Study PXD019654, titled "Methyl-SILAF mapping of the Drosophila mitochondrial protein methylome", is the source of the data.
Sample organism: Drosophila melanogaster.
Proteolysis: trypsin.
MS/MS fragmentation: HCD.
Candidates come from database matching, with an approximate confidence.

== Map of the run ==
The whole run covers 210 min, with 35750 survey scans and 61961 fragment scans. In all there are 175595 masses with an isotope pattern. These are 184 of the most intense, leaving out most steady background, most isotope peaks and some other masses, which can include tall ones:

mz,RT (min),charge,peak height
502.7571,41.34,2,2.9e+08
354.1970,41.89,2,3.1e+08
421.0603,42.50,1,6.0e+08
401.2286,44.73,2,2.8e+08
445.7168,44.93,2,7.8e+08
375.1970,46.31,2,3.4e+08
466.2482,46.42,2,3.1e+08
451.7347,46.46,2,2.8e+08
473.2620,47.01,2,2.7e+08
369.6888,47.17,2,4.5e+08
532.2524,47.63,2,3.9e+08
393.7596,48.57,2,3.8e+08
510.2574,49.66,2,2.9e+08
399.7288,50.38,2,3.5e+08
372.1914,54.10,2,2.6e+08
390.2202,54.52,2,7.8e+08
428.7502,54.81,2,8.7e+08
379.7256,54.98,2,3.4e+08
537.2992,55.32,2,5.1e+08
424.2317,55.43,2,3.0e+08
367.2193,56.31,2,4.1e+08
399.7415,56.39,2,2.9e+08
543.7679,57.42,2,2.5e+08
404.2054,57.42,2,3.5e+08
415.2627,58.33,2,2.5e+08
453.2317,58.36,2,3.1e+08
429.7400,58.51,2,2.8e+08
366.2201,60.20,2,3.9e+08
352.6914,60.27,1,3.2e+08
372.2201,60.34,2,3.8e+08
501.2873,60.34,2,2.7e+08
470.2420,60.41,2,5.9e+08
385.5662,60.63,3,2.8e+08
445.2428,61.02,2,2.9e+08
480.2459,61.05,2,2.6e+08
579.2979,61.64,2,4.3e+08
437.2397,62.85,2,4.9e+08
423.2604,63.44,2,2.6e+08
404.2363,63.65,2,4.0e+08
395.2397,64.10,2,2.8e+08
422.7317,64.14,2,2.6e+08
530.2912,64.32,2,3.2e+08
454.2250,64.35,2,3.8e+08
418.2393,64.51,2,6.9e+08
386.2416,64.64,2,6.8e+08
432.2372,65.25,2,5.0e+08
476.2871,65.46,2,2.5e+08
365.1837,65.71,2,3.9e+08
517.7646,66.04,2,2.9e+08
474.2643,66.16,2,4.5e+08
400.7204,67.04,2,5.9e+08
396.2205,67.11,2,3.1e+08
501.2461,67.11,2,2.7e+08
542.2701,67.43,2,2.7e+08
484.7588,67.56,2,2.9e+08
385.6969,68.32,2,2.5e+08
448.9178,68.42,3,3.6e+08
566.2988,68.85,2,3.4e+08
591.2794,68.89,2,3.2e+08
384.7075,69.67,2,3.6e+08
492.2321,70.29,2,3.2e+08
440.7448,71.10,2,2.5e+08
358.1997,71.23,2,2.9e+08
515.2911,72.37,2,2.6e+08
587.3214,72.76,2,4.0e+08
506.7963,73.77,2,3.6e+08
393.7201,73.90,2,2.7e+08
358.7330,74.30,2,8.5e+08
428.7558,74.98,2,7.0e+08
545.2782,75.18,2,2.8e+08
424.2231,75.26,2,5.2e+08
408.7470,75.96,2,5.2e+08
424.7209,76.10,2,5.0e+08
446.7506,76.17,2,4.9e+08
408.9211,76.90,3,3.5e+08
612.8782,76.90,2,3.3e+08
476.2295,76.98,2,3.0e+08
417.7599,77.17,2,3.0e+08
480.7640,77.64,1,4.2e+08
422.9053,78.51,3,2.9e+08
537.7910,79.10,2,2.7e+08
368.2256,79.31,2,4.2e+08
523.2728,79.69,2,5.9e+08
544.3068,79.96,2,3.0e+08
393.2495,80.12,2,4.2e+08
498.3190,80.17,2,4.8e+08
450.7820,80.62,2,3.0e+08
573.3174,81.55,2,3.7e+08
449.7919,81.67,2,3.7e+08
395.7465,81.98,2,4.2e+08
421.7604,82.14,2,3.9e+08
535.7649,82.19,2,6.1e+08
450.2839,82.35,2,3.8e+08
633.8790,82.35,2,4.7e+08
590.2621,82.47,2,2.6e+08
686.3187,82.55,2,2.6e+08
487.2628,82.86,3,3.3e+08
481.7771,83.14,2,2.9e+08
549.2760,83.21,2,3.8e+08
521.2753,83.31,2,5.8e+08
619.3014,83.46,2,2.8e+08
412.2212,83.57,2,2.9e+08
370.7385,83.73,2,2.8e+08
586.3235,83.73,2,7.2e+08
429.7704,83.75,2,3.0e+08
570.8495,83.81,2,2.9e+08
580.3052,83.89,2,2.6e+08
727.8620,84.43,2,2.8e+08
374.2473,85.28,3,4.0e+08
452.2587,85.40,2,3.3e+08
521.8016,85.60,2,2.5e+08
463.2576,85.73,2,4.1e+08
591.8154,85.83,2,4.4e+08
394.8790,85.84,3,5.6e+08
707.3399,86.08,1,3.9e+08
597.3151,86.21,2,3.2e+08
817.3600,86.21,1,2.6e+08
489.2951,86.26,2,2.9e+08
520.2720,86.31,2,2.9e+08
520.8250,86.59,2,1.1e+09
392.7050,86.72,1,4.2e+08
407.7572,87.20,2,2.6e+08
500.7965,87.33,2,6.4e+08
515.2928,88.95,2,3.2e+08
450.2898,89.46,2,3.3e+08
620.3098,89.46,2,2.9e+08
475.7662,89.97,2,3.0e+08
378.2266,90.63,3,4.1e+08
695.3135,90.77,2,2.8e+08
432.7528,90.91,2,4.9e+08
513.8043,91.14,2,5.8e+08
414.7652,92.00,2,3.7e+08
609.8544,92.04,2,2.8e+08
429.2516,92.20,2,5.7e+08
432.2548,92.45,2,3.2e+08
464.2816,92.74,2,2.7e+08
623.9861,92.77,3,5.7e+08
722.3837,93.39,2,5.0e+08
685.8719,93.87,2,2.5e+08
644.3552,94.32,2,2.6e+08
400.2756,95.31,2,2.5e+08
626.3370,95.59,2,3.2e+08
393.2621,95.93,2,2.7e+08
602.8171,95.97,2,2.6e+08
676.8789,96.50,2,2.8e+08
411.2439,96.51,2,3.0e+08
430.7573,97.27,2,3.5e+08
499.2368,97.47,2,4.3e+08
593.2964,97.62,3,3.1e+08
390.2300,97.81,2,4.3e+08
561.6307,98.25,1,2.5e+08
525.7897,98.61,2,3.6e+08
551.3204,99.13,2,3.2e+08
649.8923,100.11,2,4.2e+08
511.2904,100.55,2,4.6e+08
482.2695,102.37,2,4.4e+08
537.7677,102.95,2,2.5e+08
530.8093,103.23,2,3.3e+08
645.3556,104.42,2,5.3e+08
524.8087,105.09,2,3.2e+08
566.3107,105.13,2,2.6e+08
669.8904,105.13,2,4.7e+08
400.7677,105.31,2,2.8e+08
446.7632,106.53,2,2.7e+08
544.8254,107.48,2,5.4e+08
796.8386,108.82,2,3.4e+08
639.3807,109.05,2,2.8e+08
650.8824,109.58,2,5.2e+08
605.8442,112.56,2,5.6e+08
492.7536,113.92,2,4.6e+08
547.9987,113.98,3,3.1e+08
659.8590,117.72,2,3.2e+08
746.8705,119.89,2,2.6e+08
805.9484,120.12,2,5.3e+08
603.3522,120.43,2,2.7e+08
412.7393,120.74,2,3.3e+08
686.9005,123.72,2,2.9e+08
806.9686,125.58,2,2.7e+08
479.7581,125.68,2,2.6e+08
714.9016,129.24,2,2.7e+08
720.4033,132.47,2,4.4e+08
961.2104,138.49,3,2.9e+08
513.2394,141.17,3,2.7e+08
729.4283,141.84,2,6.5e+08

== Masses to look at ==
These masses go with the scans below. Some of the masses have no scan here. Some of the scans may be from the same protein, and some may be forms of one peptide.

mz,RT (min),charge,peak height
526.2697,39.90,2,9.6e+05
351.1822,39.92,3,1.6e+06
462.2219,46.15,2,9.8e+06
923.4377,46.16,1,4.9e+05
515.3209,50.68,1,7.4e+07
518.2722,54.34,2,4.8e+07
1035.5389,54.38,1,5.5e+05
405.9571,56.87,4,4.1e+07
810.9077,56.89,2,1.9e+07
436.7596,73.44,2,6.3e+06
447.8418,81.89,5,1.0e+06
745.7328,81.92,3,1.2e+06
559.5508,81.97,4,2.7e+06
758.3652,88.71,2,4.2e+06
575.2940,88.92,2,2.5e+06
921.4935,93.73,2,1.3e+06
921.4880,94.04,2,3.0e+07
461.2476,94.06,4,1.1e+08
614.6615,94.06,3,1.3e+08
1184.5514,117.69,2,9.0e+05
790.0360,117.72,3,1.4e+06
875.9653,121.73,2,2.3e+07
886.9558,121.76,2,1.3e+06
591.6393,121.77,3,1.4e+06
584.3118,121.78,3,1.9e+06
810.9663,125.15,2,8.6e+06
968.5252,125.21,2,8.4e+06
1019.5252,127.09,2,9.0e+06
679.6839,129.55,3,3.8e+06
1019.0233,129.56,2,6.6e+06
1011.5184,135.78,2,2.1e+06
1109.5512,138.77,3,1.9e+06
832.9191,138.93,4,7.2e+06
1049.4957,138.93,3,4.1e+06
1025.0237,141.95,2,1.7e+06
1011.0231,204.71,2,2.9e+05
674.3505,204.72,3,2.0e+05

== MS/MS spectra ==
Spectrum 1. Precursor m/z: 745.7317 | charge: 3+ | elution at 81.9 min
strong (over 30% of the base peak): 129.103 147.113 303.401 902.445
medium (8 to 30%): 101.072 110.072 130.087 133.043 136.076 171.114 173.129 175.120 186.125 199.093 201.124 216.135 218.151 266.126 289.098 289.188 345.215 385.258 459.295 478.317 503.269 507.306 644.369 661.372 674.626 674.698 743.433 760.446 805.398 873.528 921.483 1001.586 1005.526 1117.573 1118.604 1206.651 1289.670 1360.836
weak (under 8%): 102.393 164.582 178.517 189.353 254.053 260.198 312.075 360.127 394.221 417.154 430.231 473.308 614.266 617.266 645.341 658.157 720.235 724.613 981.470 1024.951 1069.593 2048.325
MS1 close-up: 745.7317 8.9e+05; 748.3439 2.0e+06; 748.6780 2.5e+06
Fragment annotation: 101.072 is a2 | 110.072 is imm. H | 129.103 is y1-18 | 130.087 is y1-17 | 133.043 is imm. C(cam) | 147.113 is y1 | 201.124 is y2-17 | 218.151 is y2 | 266.126 is b3 | 289.188 is y3 | 394.221 is b4 | 459.295 is y5 | 478.317 is int(KLHV) | 503.269 is b9^2 | 507.306 is b5 | 614.266 is int(PAC(cam)DGL) | 644.369 is b6 | 743.433 is b7 | 805.398 is y8 | 902.445 is y9 | 921.483 is y17^2 | 1005.526 is b9 | 1117.573 is y11
Putative peptide: AGHKLHVFDISKPAC(cam)DGLAAK
Certainty: secure, 99%
Could also be: nothing close
From: 3-hydroxyisobutyrate dehydrogenase, mitochondrial (Hibadh, Q9V8M5)
Likely also present: SIC(cam)QQIVGMKPTK [z=2] - 345.215 is y3 | 473.308 is y4 | 661.372 is y6 | 760.446 is y7 | 873.528 is y8 | 1001.586 is y9 | 1289.670 is y11

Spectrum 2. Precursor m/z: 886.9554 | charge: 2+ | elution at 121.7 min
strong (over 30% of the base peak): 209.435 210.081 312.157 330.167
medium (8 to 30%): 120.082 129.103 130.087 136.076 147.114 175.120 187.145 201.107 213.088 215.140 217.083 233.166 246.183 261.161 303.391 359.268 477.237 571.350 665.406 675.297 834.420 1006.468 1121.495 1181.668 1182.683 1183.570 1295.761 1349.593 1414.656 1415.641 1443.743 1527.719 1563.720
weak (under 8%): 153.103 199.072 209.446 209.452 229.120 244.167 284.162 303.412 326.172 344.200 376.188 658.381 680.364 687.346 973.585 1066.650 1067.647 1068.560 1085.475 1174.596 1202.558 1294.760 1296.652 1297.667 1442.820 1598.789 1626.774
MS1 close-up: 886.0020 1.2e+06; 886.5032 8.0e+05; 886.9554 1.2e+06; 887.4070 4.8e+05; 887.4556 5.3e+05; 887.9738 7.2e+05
Fragment annotation: 120.082 is imm. F | 129.103 is y1-18 | 130.087 is y1-17 | 147.114 is y1 | 199.072 is b2-18 | 217.083 is b2 | 246.183 is y2 | 312.157 is b3-18 | 326.172 is int(PDL) | 330.167 is b3 | 359.268 is y3 | 477.237 is b4 | 571.350 is y5 | 658.381 is y6 | 1202.558 is b11 | 1414.656 is b13 | 1443.743 is y13 | 1527.719 is b14
Putative peptide: DTIFIDSSTISPDLVK and a sodium ion in place of a proton (+21.982 Da), position not fixed by the fragments
Certainty: probable, 90%
Could also be: nothing close
From: 3-hydroxyisobutyrate dehydrogenase, mitochondrial (Hibadh, Q9V8M5)

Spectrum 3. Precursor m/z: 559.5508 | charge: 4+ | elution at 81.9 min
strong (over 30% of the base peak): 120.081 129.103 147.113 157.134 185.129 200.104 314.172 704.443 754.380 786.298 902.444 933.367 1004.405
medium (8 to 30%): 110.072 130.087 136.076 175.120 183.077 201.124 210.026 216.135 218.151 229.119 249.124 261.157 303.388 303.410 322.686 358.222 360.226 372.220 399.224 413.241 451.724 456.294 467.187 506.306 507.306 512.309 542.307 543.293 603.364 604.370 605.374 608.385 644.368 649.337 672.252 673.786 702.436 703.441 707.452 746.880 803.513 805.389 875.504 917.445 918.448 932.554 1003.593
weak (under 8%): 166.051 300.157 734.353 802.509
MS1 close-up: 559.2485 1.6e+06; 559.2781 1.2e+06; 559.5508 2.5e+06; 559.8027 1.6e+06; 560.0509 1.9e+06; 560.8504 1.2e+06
Same neutral mass as scan 1, at another charge and at about the same time. The peaks in common include scan 1's b5, b6, y1, y2, y8 and y9.
Fragment annotation: 110.072 is imm. H | 120.081 is imm. F | 129.103 is y1-18 | 130.087 is y1-17 | 147.113 is y1 | 201.124 is y2-17 | 218.151 is y2 | 314.172 is b6-17^2 | 322.686 is b6^2 | 372.220 is b7^2 | 451.724 is y9^2 | 507.306 is b5 | 644.368 is b6 | 734.353 is y7 | 746.880 is y14^2 | 805.389 is y8 | 902.444 is y9
Putative peptide: AGHKLHVFDISKPAC(cam)DGLAAK
Certainty: probable, 90%
Could also be: nothing close
From: 3-hydroxyisobutyrate dehydrogenase, mitochondrial (Hibadh, Q9V8M5)

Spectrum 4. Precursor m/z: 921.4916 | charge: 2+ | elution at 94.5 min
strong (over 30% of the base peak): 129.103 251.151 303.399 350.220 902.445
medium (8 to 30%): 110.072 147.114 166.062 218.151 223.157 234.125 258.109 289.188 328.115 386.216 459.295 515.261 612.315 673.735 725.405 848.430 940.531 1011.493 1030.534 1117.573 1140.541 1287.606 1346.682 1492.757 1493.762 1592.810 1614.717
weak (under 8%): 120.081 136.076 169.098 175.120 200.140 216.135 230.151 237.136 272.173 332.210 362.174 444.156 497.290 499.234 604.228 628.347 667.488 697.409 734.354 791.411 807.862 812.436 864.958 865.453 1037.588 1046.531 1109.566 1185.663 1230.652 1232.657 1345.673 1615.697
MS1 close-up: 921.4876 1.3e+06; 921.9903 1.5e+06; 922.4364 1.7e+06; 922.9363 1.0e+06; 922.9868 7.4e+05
Against scan 1, this peptide measures about 393.20 Da lighter. The peaks in common include that scan's y1, y2, y3, y5, y9 and y11. Moved by the same mass: that scan's b7 to 350.220 (b3 here), b9 to 612.315 (b5 here).
Fragment annotation: 110.072 is imm. H | 120.081 is imm. F | 129.103 is y1-18 | 147.114 is y1 | 169.098 is int(PA) | 200.140 is y2-18 | 216.135 is int(SK) | 218.151 is y2 | 223.157 is a2 | 237.136 is int(HV) | 251.151 is b2 | 289.188 is y3 | 332.210 is b3-18 | 350.220 is b3 | 362.174 is int(VFD) | 444.156 is int(PAC(cam)D) | 459.295 is y5 | 497.290 is b4 | 499.234 is int(HVFD) | 612.315 is b5 | 697.409 is a6 | 725.405 is b6 | 734.354 is y7 | 812.436 is b7 | 848.430 is b16^2 | 902.445 is y9 | 940.531 is b8 | 1030.534 is y10 | 1037.588 is b9 | 1117.573 is y11 | 1230.652 is y12 | 1345.673 is y13 | 1346.682 is y13 M+1 | 1492.757 is y14 | 1493.762 is y14 M+1
Putative peptide: LHVFDISKPAC(cam)DGLAAK
Certainty: secure, 99%
Could also be: nothing close
From: 3-hydroxyisobutyrate dehydrogenase, mitochondrial (Hibadh, Q9V8M5)
Likely also present: KTPDDFEYGYLEPNR [z=2] - 175.120 is y1 | 230.151 is b2 | 386.216 is y3 | 515.261 is y4 | 628.347 is y5 | 791.411 is y6 | 1011.493 is y8 | 1140.541 is y9 | 1287.606 is y10 | 1614.717 is y13

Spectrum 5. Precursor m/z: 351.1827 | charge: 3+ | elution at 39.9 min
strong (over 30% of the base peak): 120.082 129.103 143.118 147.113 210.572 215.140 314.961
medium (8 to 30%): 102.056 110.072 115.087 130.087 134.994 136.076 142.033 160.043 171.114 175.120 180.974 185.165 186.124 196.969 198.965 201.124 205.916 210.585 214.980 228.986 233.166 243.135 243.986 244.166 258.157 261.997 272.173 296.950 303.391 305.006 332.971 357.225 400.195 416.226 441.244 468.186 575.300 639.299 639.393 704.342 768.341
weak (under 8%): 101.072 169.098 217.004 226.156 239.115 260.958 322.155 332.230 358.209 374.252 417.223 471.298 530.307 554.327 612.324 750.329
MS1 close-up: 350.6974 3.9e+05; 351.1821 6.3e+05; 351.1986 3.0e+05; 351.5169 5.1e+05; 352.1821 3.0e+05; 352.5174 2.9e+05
Fragment annotation: 102.056 is imm. E | 129.103 is y1-18 | 130.087 is y1-17 | 143.118 is a2 | 147.113 is y1 | 171.114 is b2 | 332.230 is y3 | 575.300 is y5-64 | 639.299 is y5 | 704.342 is y6-64 | 750.329 is y6-18 | 768.341 is y6
Putative peptide: AVLEC(cam)M(ox)GKK
Certainty: secure, 99%
Could also be: nothing close
From: 3-hydroxyisobutyrate dehydrogenase, mitochondrial (Hibadh, Q9V8M5)

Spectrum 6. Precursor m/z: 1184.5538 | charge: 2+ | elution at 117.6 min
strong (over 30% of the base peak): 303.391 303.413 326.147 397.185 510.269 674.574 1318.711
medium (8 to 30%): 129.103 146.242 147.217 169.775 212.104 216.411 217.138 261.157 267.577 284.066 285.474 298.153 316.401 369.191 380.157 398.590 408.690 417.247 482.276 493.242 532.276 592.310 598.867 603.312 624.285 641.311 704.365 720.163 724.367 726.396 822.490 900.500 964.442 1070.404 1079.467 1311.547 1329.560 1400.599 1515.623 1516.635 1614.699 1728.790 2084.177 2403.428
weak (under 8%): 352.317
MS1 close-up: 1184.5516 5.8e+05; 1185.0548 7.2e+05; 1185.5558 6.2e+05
Fragment annotation: 129.103 is y1-18 | 217.138 is a2 | 261.157 is y2 | 326.147 is int(PNN) | 397.185 is int(PNNA) | 417.247 is y4 | 510.269 is int(PNNAI) | 532.276 is y5 | 603.312 is y6 | 624.285 is b6-17 | 641.311 is b6 | 704.365 is y7 | 964.442 is y9 | 1079.467 is y10 | 1311.547 is y12-18 | 1329.560 is y12 | 1400.599 is y13 | 1515.623 is y14 | 1516.635 is y14 M+1 | 1614.699 is y15
Putative peptide: MLPNNAIVDASYDEMTADGVNK
Certainty: secure, 99%
Could also be: nothing close
From: 3-hydroxyisobutyrate dehydrogenase, mitochondrial (Hibadh, Q9V8M5)

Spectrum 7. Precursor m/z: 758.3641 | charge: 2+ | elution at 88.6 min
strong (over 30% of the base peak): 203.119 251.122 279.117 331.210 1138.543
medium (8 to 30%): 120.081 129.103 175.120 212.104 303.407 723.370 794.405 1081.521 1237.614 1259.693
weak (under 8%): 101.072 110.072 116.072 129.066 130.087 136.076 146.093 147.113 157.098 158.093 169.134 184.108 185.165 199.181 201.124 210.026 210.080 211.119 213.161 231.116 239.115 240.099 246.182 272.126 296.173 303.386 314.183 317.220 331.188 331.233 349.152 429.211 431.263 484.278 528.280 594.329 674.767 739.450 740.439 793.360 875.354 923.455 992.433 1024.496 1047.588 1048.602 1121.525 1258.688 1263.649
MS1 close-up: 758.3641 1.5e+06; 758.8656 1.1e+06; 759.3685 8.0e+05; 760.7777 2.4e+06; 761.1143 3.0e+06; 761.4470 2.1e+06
Fragment annotation: 120.081 is imm. F | 129.103 is y1-18 | 130.087 is y1-17 | 136.076 is imm. Y | 147.113 is y1 | 157.098 is int(VG) | 231.116 is int(MV) | 246.182 is y2 | 251.122 is a2 | 279.117 is b2 | 317.220 is y3 | 349.152 is int(YNA) | 431.263 is y4 | 594.329 is y5 | 723.370 is y6 | 793.360 is b8 | 794.405 is y7 | 923.455 is y8 | 1024.496 is y9 | 1081.521 is y10 | 1121.525 is y11-17 | 1138.543 is y11 | 1237.614 is y12
Putative peptide: FMVGGTEAEYNAVK
Certainty: secure, 99%
Could also be: nothing close
From: 3-hydroxyisobutyrate dehydrogenase, mitochondrial (Hibadh, Q9V8M5)

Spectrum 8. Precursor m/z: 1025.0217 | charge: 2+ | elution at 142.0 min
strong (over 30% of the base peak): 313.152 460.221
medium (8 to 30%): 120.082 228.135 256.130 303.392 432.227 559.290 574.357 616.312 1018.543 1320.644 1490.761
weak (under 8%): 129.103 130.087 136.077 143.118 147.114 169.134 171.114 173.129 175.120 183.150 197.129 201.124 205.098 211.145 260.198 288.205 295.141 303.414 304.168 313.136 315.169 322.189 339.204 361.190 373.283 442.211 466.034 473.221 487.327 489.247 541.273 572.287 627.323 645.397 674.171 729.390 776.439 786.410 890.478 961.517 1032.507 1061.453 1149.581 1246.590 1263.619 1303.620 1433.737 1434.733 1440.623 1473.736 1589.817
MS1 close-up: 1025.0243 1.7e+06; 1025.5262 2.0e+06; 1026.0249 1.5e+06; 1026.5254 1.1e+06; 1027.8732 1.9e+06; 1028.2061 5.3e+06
Fragment annotation: 120.082 is imm. F | 129.103 is y1-18 | 130.087 is y1-17 | 143.118 is int(IG-28) | 147.114 is y1 | 171.114 is int(IG) | 205.098 is int(GF) | 228.135 is a2 | 256.130 is b2 | 260.198 is y2 | 295.141 is b3-18 | 304.168 is int(GFV) | 313.152 is b3 | 315.169 is int(SNL) | 361.190 is int(GFVG) | 373.283 is y3 | 432.227 is a4 | 442.211 is b4-18 | 460.221 is b4 | 487.327 is y4 | 541.273 is b5-18 | 559.290 is b5 | 574.357 is y5 | 616.312 is b6 | 645.397 is y6 | 729.390 is b7 | 776.439 is y7 | 786.410 is b8 | 890.478 is y8 | 961.517 is y9 | 1018.543 is y10 | 1149.581 is y11 | 1246.590 is y12-17 | 1263.619 is y12 | 1303.620 is y13-17 | 1320.644 is y13 | 1433.737 is y14 | 1434.733 is y14 M+1 | 1473.736 is y15-17 | 1490.761 is y15 | 1589.817 is y16
Putative peptide: (fo)-NIGFVGLGNMGANMASNLIK
Certainty: probable, 90%
Could also be: nothing close
From: 3-hydroxyisobutyrate dehydrogenase, mitochondrial (Hibadh, Q9V8M5)

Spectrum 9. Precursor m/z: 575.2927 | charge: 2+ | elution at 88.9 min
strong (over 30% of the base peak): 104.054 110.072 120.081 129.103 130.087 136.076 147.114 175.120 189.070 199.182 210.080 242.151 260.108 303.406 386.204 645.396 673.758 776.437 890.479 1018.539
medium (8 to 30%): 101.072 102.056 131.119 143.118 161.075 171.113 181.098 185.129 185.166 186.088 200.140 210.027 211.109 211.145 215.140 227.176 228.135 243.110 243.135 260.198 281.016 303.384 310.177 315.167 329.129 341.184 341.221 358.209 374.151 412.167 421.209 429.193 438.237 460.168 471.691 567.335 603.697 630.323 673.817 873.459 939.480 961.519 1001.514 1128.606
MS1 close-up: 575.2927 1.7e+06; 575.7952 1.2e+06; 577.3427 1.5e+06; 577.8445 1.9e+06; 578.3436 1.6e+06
Against scan 8, this peptide measures about 899.46 Da lighter. Recurring here: that scan's y1, y2, y6, y7, y8, y9 and y10.
Fragment annotation: 104.054 is imm. M | 129.103 is y1-18 | 130.087 is y1-17 | 147.114 is y1 | 161.075 is a2 | 189.070 is b2 | 243.110 is int(GAN) | 260.108 is b3 | 260.198 is y2 | 315.167 is int(SNL) | 341.221 is int(NLI) | 374.151 is b4 | 386.204 is int(ASNL) | 645.396 is y6 | 776.437 is y7 | 873.459 is y8-17 | 890.479 is y8 | 961.519 is y9 | 1001.514 is y10-17 | 1018.539 is y10
Putative peptide: MGANMASNLIK
Certainty: secure, 99%
Could also be: nothing close
From: 3-hydroxyisobutyrate dehydrogenase, mitochondrial (Hibadh, Q9V8M5)

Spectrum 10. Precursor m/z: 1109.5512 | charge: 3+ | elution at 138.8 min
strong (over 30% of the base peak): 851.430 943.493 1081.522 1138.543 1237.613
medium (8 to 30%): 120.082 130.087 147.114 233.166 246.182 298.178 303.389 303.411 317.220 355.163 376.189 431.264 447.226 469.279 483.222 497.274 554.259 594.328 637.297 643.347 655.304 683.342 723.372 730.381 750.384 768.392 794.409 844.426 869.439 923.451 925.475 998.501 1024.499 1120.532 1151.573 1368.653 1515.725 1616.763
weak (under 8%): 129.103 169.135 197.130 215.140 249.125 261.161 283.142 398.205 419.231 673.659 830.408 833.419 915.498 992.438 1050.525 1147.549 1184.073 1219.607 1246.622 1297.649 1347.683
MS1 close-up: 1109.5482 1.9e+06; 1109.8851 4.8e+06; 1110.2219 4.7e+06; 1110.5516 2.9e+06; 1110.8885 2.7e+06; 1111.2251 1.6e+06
Compared with scan 7, this peptide measures about 1810.92 Da heavier. Recurring here: scan 7's y5, y6, y7, y8, y9, y10, y11 and y12.
Fragment annotation: 120.082 is imm. F | 129.103 is y1-18 | 130.087 is y1-17 | 147.114 is y1 | 169.135 is int(PV-28) | 197.130 is int(PV) | 215.140 is int(TL) | 233.166 is a2 | 246.182 is y2 | 249.125 is int(TF) | 261.161 is b2 | 317.220 is y3 | 355.163 is int(PGAE) | 376.189 is b3 | 398.205 is int(PVSGG) | 419.231 is a4 | 431.264 is y4 | 447.226 is b4 | 483.222 is int(PGAEQ) | 497.274 is int(PVSGGV) | 554.259 is int(PGAEQA) | 594.328 is y5 | 643.347 is b6 | 723.372 is y6 | 730.381 is b7 | 794.409 is y7 | 844.426 is b9 | 915.498 is a10 | 923.451 is y8 | 925.475 is b10-18 | 943.493 is b10 | 1024.499 is y9 | 1081.522 is y10 | 1120.532 is y11-18 | 1138.543 is y11 | 1184.073 is y23-17^2 | 1219.607 is y12-18 | 1237.613 is y12 | 1297.649 is b14 | 1368.653 is y13 | 1515.725 is y14 | 1616.763 is y15
Putative peptide: FIDAPVSGGVPGAEQATLTFMVGGTEAEYNAVK
Certainty: secure, 99%
Could also be: nothing close
From: 3-hydroxyisobutyrate dehydrogenase, mitochondrial (Hibadh, Q9V8M5)

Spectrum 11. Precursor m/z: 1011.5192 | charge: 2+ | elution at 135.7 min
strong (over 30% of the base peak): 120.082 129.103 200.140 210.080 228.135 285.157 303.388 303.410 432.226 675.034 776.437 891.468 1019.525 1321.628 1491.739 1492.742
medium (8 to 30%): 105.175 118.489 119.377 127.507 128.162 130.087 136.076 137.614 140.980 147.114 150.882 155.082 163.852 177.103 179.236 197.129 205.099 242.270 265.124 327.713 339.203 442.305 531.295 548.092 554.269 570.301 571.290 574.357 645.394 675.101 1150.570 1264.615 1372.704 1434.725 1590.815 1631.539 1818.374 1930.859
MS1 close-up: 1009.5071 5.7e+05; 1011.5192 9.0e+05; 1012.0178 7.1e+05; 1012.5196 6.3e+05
Relative to scan 8, the neutral mass is about 27.00 Da lighter. The peaks in common include that scan's y1, y5, y6 and y7.
Fragment annotation: 120.082 is imm. F | 129.103 is y1-18 | 130.087 is y1-17 | 147.114 is y1 | 177.103 is int(GF-28) | 200.140 is a2 | 205.099 is int(GF) | 228.135 is b2 | 285.157 is b3 | 432.226 is b4 | 531.295 is b5 | 570.301 is b6-18 | 571.290 is b6-17 | 574.357 is y5 | 645.394 is y6 | 776.437 is y7 | 891.468 is y8 | 1019.525 is y10 | 1150.570 is y11 | 1264.615 is y12 | 1321.628 is y13 | 1434.725 is y14 | 1491.739 is y15 | 1492.742 is y15 M+1 | 1590.815 is y16
Putative peptide: NIGFVGLGNMGAN(deam)MASNLIK
Certainty: secure, 99%
Could also be: nothing close
From: 3-hydroxyisobutyrate dehydrogenase, mitochondrial (Hibadh, Q9V8M5)

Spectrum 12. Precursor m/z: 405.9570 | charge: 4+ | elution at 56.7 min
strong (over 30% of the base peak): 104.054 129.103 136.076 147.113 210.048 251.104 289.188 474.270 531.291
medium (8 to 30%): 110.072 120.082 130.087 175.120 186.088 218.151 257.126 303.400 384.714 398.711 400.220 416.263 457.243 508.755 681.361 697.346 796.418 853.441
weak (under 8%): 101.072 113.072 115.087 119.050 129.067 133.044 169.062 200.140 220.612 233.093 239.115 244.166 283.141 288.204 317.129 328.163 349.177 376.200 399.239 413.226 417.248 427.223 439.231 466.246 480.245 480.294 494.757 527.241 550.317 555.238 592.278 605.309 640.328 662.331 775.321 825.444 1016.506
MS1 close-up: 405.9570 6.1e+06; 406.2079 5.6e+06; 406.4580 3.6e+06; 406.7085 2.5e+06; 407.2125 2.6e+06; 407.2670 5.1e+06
Fragment annotation: 101.072 is imm. Q | 104.054 is imm. M | 110.072 is imm. H | 129.103 is y1-18 | 130.087 is y1-17 | 133.044 is imm. C(cam) | 136.076 is imm. Y | 147.113 is y1 | 186.088 is int(GQ) | 200.140 is y2-18 | 218.151 is y2 | 239.115 is int(TH) | 257.126 is int(GQA) | 289.188 is y3 | 317.129 is int(C(cam)GV) | 328.163 is int(GQAA) | 349.177 is b6^2 | 398.711 is b7^2 | 399.239 is y4-18 | 400.220 is y4-17 | 417.248 is y4 | 457.243 is y5-17 | 474.270 is y5 | 480.245 is b8^2 | 480.294 is b4 | 508.755 is b9^2 | 605.309 is y6 | 640.328 is b5 | 662.331 is y7 | 697.346 is b6 | 796.418 is b7 | 1016.506 is b9
Putative peptide: KITHC(cam)GVYGMGQAAK
Certainty: secure, 99%
Could also be: nothing close
From: 3-hydroxyisobutyrate dehydrogenase, mitochondrial (Hibadh, Q9V8M5)

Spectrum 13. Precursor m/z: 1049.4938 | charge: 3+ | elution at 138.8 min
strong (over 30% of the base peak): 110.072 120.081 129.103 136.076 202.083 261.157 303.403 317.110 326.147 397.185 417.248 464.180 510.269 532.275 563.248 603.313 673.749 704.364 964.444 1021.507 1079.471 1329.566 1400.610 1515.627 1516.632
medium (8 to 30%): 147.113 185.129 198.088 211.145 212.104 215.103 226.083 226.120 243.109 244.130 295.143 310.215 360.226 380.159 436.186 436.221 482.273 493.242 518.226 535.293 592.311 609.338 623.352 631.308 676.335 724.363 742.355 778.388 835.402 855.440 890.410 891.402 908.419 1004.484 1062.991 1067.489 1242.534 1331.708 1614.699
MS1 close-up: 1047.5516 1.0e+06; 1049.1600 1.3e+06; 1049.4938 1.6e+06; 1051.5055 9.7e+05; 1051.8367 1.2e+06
Fragment annotation: 120.081 is imm. F | 129.103 is y1-18 | 136.076 is imm. Y | 147.113 is y1 | 185.129 is int(AI) | 202.083 is b2 | 211.145 is int(LP) | 212.104 is int(PN) | 215.103 is int(VD) | 244.130 is y2-17 | 261.157 is y2 | 317.110 is b3 | 326.147 is int(PNN) | 360.226 is y3 | 397.185 is int(PNNA) | 417.248 is y4 | 436.186 is a4 | 464.180 is b4 | 510.269 is int(PNNAI) | 532.275 is y5 | 563.248 is b5 | 603.313 is y6 | 609.338 is int(PNNAIV) | 676.335 is b6 | 704.364 is y7 | 835.402 is y8 | 890.410 is b8-18 | 891.402 is b8-17 | 908.419 is b8 | 964.444 is y9 | 1004.484 is b9-17 | 1021.507 is b9 | 1079.471 is y10 | 1242.534 is y11 | 1329.566 is y12 | 1400.610 is y13 | 1515.627 is y14 | 1516.632 is y14 M+1 | 1614.699 is y15
Putative peptide: NSDFVITMLPNNAIVDASYDEMTADGVNK as its M+2 isotope
Certainty: uncertain, 50%
Could also be: NSDFVITMLPNN(deam)AIVDASYDEMTADGVNK as its M+1 isotope (outside chance, 25%); NSDFVITMLPN(deam)NAIVDASYDEMTADGVNK as its M+1 isotope (outside chance, 20%)
Deamidation and a 13C precursor both add about 1 Da.
From: 3-hydroxyisobutyrate dehydrogenase, mitochondrial (Hibadh, Q9V8M5)

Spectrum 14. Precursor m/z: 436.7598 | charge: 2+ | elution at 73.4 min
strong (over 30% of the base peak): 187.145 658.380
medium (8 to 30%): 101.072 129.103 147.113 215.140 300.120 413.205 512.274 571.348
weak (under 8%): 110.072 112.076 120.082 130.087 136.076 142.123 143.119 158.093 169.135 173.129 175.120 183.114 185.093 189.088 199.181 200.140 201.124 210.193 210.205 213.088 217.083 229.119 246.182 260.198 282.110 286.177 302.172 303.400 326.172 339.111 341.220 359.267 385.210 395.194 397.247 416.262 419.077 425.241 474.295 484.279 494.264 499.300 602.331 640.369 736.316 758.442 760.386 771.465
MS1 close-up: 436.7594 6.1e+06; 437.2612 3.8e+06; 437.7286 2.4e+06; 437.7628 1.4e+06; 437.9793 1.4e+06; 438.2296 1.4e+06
Compared with scan 2, this peptide measures about 900.39 Da lighter. Recurring here: scan 2's y1, y2, y3, y5 and y6. Shifted by that mass: that scan's b11 to 302.172 (b3 here).
Fragment annotation: 129.103 is y1-18 | 130.087 is y1-17 | 147.113 is y1 | 173.129 is int(IS-28) | 183.114 is int(IS-18) | 185.093 is int(SP) | 187.145 is a2 | 201.124 is int(IS) | 213.088 is int(PD) | 215.140 is b2 | 229.119 is int(DL) | 246.182 is y2 | 282.110 is int(SPD-18) | 286.177 is y5^2 | 300.120 is int(SPD) | 302.172 is b3 | 326.172 is int(PDL) | 359.267 is y3 | 413.205 is int(ISPD) | 425.241 is int(PDLV) | 474.295 is y4 | 571.348 is y5 | 640.369 is y6-18 | 658.380 is y6 | 771.465 is y7
Putative peptide: TISPDLVK
Certainty: secure, 99%
Could also be: nothing close
From: 3-hydroxyisobutyrate dehydrogenase, mitochondrial (Hibadh, Q9V8M5)

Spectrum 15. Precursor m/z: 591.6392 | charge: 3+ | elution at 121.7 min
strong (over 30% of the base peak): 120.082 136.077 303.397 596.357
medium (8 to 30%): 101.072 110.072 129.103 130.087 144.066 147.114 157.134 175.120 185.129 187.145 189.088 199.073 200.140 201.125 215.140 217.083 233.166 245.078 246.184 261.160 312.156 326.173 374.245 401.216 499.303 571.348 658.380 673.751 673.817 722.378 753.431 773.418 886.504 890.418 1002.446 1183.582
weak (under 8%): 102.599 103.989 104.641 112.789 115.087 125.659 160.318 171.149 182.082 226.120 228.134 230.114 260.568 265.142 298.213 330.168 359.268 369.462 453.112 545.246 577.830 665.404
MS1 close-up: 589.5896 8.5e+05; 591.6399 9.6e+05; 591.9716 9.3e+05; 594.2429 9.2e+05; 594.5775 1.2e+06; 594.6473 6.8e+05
Same neutral mass as scan 2, in a different charge state and at about the same time. The peaks in common include scan 2's b2, b3, y1, y2, y3, y5 and y6.
Fragment annotation: 120.082 is imm. F | 129.103 is y1-18 | 130.087 is y1-17 | 147.114 is y1 | 189.088 is a2 | 199.073 is b2-18 | 217.083 is b2 | 246.184 is y2 | 312.156 is b3-18 | 326.173 is int(PDL) | 330.168 is b3 | 359.268 is y3 | 374.245 is int(IFI) | 571.348 is y5 | 658.380 is y6 | 722.378 is y13^2 | 1002.446 is b9 | 1183.582 is y11
Putative peptide: DTIFIDSSTISPDLVK + a sodium ion in place of a proton (+21.982 Da) (site open)
Certainty: probable, 90%
Could also be: nothing close
From: 3-hydroxyisobutyrate dehydrogenase, mitochondrial (Hibadh, Q9V8M5)

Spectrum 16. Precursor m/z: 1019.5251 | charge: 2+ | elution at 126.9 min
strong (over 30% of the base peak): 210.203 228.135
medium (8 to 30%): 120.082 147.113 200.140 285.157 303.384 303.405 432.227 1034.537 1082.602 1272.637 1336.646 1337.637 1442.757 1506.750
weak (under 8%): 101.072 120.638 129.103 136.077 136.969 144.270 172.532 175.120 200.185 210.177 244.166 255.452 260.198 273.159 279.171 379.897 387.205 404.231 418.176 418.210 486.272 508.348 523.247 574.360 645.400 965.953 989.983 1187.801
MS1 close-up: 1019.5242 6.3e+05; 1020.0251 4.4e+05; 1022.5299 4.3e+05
Fragment annotation: 120.082 is imm. F | 129.103 is y1-18 | 147.113 is y1 | 200.140 is a2 | 228.135 is b2 | 260.198 is y2 | 285.157 is b3 | 404.231 is a4 | 432.227 is b4 | 574.360 is y5 | 645.400 is y6 | 1034.537 is y10 | 1272.637 is y13-64 | 1336.646 is y13 | 1442.757 is y15-64 | 1506.750 is y15
Putative peptide: NIGFVGLGNMGANM(ox)ASNLIK as its M+1 isotope
Certainty: probable, 90%
Could also be: NIGFVGLGNM(ox)GANMASNLIK as its M+1 isotope (outside chance, 5%)
Too few site-determining ions to place the modification firmly.
From: 3-hydroxyisobutyrate dehydrogenase, mitochondrial (Hibadh, Q9V8M5)

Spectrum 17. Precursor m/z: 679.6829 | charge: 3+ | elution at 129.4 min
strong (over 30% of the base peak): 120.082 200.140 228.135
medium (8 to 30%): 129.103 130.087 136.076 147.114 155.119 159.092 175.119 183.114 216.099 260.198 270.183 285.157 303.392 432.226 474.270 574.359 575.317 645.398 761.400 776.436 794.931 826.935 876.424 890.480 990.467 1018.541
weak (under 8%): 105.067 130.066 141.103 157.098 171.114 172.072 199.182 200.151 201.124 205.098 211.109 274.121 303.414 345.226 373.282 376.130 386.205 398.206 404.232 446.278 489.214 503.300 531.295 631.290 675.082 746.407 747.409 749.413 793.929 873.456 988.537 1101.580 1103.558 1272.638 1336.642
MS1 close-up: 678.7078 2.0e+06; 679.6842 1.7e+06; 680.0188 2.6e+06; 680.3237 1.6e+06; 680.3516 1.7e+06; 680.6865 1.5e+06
Compared with scan 8, this peptide measures about 12.00 Da lighter. The peaks in common include that scan's y1, y2, y3, y5, y6, y7, y8 and y10.
Fragment annotation: 120.082 is imm. F | 129.103 is y1-18 | 130.087 is y1-17 | 147.114 is y1 | 157.098 is int(VG) | 171.114 is int(IG) | 172.072 is int(GN) | 200.140 is a2 | 205.098 is int(GF) | 211.109 is b2-17 | 228.135 is b2 | 260.198 is y2 | 270.183 is int(VGL) | 285.157 is b3 | 373.282 is y3 | 376.130 is int(GNM(ox)G) | 386.205 is int(ASNL) | 404.232 is a4 | 432.226 is b4 | 503.300 is a5 | 531.295 is b5 | 574.359 is y5 | 645.398 is y6 | 776.436 is y7 | 873.456 is y8-17 | 890.480 is y8 | 1018.541 is y10 | 1101.580 is y11-64 | 1272.638 is y13-64 | 1336.642 is y13
Putative peptide: NIGFVGLGNM(ox)GANMASNLIK
Certainty: secure, 99%
Could also be: nothing close
From: 3-hydroxyisobutyrate dehydrogenase, mitochondrial (Hibadh, Q9V8M5)

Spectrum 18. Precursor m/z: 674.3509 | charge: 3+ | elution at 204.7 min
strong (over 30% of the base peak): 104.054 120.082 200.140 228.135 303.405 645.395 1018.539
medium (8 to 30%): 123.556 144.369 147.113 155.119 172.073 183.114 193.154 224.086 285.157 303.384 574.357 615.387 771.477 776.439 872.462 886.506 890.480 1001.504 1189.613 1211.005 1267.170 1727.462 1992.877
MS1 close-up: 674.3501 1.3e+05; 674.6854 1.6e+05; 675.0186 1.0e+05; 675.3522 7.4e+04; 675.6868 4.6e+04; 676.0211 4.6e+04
Relative to scan 11, the neutral mass is about 0.99 Da lighter. The peaks in common include scan 11's b2, b3, y1, y5, y6 and y7. Shifted by that mass: scan 11's y8 to 890.480, y10 to 1018.539.
Fragment annotation: 104.054 is imm. M | 120.082 is imm. F | 147.113 is y1 | 172.073 is int(GN) | 200.140 is a2 | 228.135 is b2 | 285.157 is b3 | 574.357 is y5 | 645.395 is y6 | 776.439 is y7 | 872.462 is b9 | 890.480 is y8 | 1001.504 is y10-17 | 1018.539 is y10
Putative peptide: NIGFVGLGNMGANMASNLIK
Certainty: probable, 90%
Could also be: nothing close
From: 3-hydroxyisobutyrate dehydrogenase, mitochondrial (Hibadh, Q9V8M5)

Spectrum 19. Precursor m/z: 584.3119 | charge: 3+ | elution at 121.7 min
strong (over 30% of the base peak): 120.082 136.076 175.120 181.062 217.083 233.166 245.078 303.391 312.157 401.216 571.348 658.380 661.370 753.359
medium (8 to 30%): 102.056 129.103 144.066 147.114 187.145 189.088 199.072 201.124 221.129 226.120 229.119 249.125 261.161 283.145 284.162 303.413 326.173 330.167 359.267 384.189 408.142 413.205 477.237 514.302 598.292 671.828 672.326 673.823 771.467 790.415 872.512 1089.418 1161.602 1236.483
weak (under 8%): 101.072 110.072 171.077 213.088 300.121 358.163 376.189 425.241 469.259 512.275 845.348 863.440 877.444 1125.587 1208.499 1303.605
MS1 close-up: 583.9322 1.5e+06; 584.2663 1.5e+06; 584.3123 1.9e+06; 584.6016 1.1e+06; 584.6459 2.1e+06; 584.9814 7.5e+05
Against scan 15, this peptide measures about 21.98 Da lighter. Shared peaks include scan 15's b2, b3, y1, y3, y5 and y6. Moved by the same mass: that scan's y11 to 1161.602.
Fragment annotation: 120.082 is imm. F | 129.103 is y1-18 | 147.114 is y1 | 189.088 is a2 | 199.072 is b2-18 | 217.083 is b2 | 300.121 is int(SPD) | 312.157 is b3-18 | 326.173 is int(PDL) | 330.167 is b3 | 359.267 is y3 | 376.189 is int(FID) | 413.205 is int(ISPD) | 425.241 is int(PDLV) | 477.237 is b4 | 571.348 is y5 | 658.380 is y6 | 771.467 is y7 | 872.512 is y8 | 1161.602 is y11
Putative peptide: DTIFIDSSTISPDLVK
Certainty: secure, 99%
Could also be: nothing close
From: 3-hydroxyisobutyrate dehydrogenase, mitochondrial (Hibadh, Q9V8M5)

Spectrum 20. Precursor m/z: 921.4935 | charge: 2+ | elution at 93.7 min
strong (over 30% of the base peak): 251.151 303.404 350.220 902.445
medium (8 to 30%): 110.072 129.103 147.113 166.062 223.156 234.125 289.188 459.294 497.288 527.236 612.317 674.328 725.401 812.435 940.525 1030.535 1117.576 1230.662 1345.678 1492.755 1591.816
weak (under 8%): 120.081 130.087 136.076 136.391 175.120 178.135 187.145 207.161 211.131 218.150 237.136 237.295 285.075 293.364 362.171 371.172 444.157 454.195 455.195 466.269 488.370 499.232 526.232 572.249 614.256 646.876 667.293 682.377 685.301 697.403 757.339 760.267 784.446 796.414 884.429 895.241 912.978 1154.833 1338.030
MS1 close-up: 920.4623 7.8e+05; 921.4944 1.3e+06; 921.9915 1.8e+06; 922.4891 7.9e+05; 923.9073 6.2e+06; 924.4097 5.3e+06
The same precursor as scan 4. Shared peaks include scan 4's y3, y5, y9, y10, y11, y12, y13 and y14.
Fragment annotation: 110.072 is imm. H | 120.081 is imm. F | 129.103 is y1-18 | 130.087 is y1-17 | 147.113 is y1 | 218.150 is y2 | 223.156 is a2 | 237.136 is int(HV) | 251.151 is b2 | 289.188 is y3 | 350.220 is b3 | 362.171 is int(VFD) | 444.157 is int(PAC(cam)D) | 459.294 is y5 | 497.288 is b4 | 499.232 is int(HVFD) | 612.317 is b5 | 697.403 is a6 | 725.401 is b6 | 796.414 is y15^2 | 812.435 is b7 | 884.429 is y9-18 | 902.445 is y9 | 912.978 is prec-17^2 | 940.525 is b8 | 1030.535 is y10 | 1117.576 is y11 | 1230.662 is y12 | 1345.678 is y13 | 1492.755 is y14 | 1591.816 is y15
Putative peptide: LHVFDISKPAC(cam)DGLAAK
Certainty: probable, 90%
Could also be: nothing close
From: 3-hydroxyisobutyrate dehydrogenase, mitochondrial (Hibadh, Q9V8M5)

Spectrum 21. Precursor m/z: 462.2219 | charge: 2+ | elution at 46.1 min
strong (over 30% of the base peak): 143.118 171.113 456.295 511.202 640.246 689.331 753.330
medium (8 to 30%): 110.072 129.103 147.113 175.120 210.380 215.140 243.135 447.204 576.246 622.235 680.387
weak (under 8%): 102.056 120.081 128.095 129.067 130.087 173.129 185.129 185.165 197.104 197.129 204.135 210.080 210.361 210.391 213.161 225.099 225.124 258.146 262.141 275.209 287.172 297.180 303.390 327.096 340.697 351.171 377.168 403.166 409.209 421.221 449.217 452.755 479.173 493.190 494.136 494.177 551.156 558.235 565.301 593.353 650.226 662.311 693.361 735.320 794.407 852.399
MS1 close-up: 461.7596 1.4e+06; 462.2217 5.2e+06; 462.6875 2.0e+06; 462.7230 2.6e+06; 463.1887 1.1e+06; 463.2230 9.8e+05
Against scan 5, this peptide measures about 128.10 Da lighter. Shared peaks include that scan's b2 and y1. Moved by the same mass: that scan's y3 to 204.135 (y2 here), y5 to 511.202 (y4 here), y6 to 640.246 (y5 here).
Fragment annotation: 102.056 is imm. E | 129.103 is y1-18 | 130.087 is y1-17 | 143.118 is a2 | 147.113 is y1 | 171.113 is b2 | 185.165 is int(VL-28) | 204.135 is y2 | 213.161 is int(VL) | 215.140 is int(LE-28) | 225.124 is int(LE-18) | 243.135 is int(LE) | 287.172 is y3-64 | 351.171 is y3 | 377.168 is y6^2 | 403.166 is int(LEC(cam)) | 447.204 is y4-64 | 493.190 is y4-18 | 494.136 is int(EC(cam)M(ox)G) | 494.177 is y4-17 | 511.202 is y4 | 576.246 is y5-64 | 622.235 is y5-18 | 640.246 is y5 | 689.331 is y6-64 | 735.320 is y6-18 | 753.330 is y6 | 852.399 is y7
Putative peptide: AVLEC(cam)M(ox)GK
Certainty: secure, 99%
Could also be: nothing close
From: 3-hydroxyisobutyrate dehydrogenase, mitochondrial (Hibadh, Q9V8M5)

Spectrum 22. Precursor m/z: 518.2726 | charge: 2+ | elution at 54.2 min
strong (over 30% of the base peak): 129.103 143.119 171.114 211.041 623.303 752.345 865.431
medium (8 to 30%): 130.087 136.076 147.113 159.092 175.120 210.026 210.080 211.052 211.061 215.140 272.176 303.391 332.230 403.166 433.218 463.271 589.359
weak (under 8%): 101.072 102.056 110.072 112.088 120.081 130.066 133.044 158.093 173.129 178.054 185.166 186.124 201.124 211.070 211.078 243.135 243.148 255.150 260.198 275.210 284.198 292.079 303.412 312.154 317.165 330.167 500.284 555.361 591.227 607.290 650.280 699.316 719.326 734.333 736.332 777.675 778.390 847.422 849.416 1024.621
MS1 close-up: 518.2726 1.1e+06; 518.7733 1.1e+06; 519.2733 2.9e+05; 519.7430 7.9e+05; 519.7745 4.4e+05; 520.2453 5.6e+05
Against scan 5, this peptide measures about 16.00 Da lighter. Shared peaks include that scan's b2, y1 and y3. Shifted by that mass: that scan's y5 to 623.303, y6 to 752.345.
Fragment annotation: 102.056 is imm. E | 129.103 is y1-18 | 130.087 is y1-17 | 133.044 is imm. C(cam) | 143.119 is a2 | 147.113 is y1 | 171.114 is b2 | 186.124 is int(GK) | 215.140 is int(LE-28) | 243.135 is int(LE) | 275.210 is y2 | 284.198 is b3 | 292.079 is int(C(cam)M) | 312.154 is y5^2 | 317.165 is int(MGK) | 332.230 is y3 | 403.166 is int(LEC(cam)) | 433.218 is y7^2 | 463.271 is y4 | 623.303 is y5 | 734.333 is y6-18 | 752.345 is y6 | 847.422 is y7-18 | 865.431 is y7
Putative peptide: AVLEC(cam)MGKK
Certainty: secure, 99%
Could also be: nothing close
From: 3-hydroxyisobutyrate dehydrogenase, mitochondrial (Hibadh, Q9V8M5)

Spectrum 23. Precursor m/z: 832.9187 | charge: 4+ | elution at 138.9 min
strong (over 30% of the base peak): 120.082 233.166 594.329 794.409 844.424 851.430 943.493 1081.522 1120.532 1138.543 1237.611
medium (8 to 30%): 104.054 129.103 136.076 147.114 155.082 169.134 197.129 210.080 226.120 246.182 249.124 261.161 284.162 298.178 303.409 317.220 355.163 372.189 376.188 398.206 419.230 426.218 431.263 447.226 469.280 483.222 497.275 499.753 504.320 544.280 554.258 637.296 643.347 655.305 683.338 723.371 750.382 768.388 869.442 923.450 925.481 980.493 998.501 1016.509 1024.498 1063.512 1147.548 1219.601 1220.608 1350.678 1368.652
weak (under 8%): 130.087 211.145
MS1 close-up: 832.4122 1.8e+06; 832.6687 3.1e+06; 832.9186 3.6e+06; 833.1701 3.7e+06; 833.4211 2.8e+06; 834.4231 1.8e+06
Fragment annotation: 104.054 is imm. M | 120.082 is imm. F | 129.103 is y1-18 | 130.087 is y1-17 | 136.076 is imm. Y | 147.114 is y1 | 155.082 is int(PG) | 169.134 is int(PV-28) | 197.129 is int(PV) | 226.120 is int(PGA) | 233.166 is a2 | 246.182 is y2 | 249.124 is int(TF) | 261.161 is b2 | 284.162 is int(PVS) | 317.220 is y3 | 355.163 is int(PGAE) | 376.188 is b3 | 398.206 is int(PVSGG) | 419.230 is a4 | 431.263 is y4 | 447.226 is b4 | 483.222 is int(PGAEQ) | 497.275 is int(PVSGGV) | 544.280 is b5 | 554.258 is int(PGAEQA) | 594.329 is y5 | 643.347 is b6 | 723.371 is y6 | 794.409 is y7 | 844.424 is b9 | 923.450 is y8 | 925.481 is b10-18 | 943.493 is b10 | 1024.498 is y9 | 1063.512 is y10-18 | 1081.522 is y10 | 1120.532 is y11-18 | 1138.543 is y11 | 1219.601 is y12-18 | 1220.608 is y12-18 M+1 | 1237.611 is y12 | 1368.652 is y13
Putative peptide: FIDAPVSGGVPGAEQATLTFMVGGTEAEYNAVK as its M+2 isotope
Certainty: probable, 95%
Could also be: nothing close
From: 3-hydroxyisobutyrate dehydrogenase, mitochondrial (Hibadh, Q9V8M5)

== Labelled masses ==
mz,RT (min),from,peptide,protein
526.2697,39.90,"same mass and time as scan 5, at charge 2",AVLEC(cam)M(ox)GKK,Hibadh
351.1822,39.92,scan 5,AVLEC(cam)M(ox)GKK,Hibadh
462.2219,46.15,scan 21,AVLEC(cam)M(ox)GK,Hibadh
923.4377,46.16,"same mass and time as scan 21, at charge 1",AVLEC(cam)M(ox)GK,Hibadh
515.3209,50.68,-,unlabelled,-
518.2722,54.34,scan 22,AVLEC(cam)MGKK,Hibadh
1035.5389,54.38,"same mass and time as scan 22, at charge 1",AVLEC(cam)MGKK,Hibadh
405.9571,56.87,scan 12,KITHC(cam)GVYGMGQAAK,Hibadh
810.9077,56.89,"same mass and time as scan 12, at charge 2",KITHC(cam)GVYGMGQAAK,Hibadh
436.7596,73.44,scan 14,TISPDLVK,Hibadh
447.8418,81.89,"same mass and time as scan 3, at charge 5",AGHKLHVFDISKPAC(cam)DGLAAK,Hibadh
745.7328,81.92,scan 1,AGHKLHVFDISKPAC(cam)DGLAAK,Hibadh
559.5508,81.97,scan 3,AGHKLHVFDISKPAC(cam)DGLAAK,Hibadh
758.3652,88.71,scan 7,FMVGGTEAEYNAVK,Hibadh
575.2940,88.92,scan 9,MGANMASNLIK,Hibadh
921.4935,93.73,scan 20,LHVFDISKPAC(cam)DGLAAK,Hibadh
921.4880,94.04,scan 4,LHVFDISKPAC(cam)DGLAAK,Hibadh
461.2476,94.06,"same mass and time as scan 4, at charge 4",LHVFDISKPAC(cam)DGLAAK,Hibadh
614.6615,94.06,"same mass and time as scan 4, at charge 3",LHVFDISKPAC(cam)DGLAAK,Hibadh
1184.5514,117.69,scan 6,MLPNNAIVDASYDEMTADGVNK,Hibadh
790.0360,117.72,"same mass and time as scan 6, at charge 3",MLPNNAIVDASYDEMTADGVNK,Hibadh
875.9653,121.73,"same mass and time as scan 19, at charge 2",DTIFIDSSTISPDLVK,Hibadh
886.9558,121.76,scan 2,DTIFIDSSTISPDLVK with a sodium ion in place of a proton (+21.982 Da); the site is not settled,Hibadh
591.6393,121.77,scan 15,DTIFIDSSTISPDLVK with a sodium ion in place of a proton (+21.982 Da); the site is not settled,Hibadh
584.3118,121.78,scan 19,DTIFIDSSTISPDLVK,Hibadh
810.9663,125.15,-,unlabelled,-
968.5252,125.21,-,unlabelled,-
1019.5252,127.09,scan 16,NIGFVGLGNMGANM(ox)ASNLIK as its M+1 isotope (site uncertain),Hibadh
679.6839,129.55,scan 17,NIGFVGLGNM(ox)GANMASNLIK,Hibadh
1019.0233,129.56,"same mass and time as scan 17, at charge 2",NIGFVGLGNM(ox)GANMASNLIK,Hibadh
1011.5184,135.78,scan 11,NIGFVGLGNMGAN(deam)MASNLIK,Hibadh
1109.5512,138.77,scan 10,FIDAPVSGGVPGAEQATLTFMVGGTEAEYNAVK,Hibadh
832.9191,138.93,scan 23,FIDAPVSGGVPGAEQATLTFMVGGTEAEYNAVK as its M+2 isotope,Hibadh
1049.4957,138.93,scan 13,NSDFVITMLPNNAIVDASYDEMTADGVNK as its M+2 isotope (uncertain),Hibadh
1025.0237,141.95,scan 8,(fo)-NIGFVGLGNMGANMASNLIK,Hibadh
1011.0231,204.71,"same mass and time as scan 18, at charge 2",NIGFVGLGNMGANMASNLIK,Hibadh
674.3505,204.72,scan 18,NIGFVGLGNMGANMASNLIK,Hibadh

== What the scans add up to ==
- Scans 1, 2, 3, 4, 5, 6, 7, 8, 9, 10, 11, 12, 13, 14, 15, 16, 17, 18, 19, 20, 21, 22 and 23: 13 peptides of 3-hydroxyisobutyrate dehydrogenase, mitochondrial (Hibadh, Q9V8M5). These scans cover residues 30-70, 84-128 and 141-196 of its 324 residues.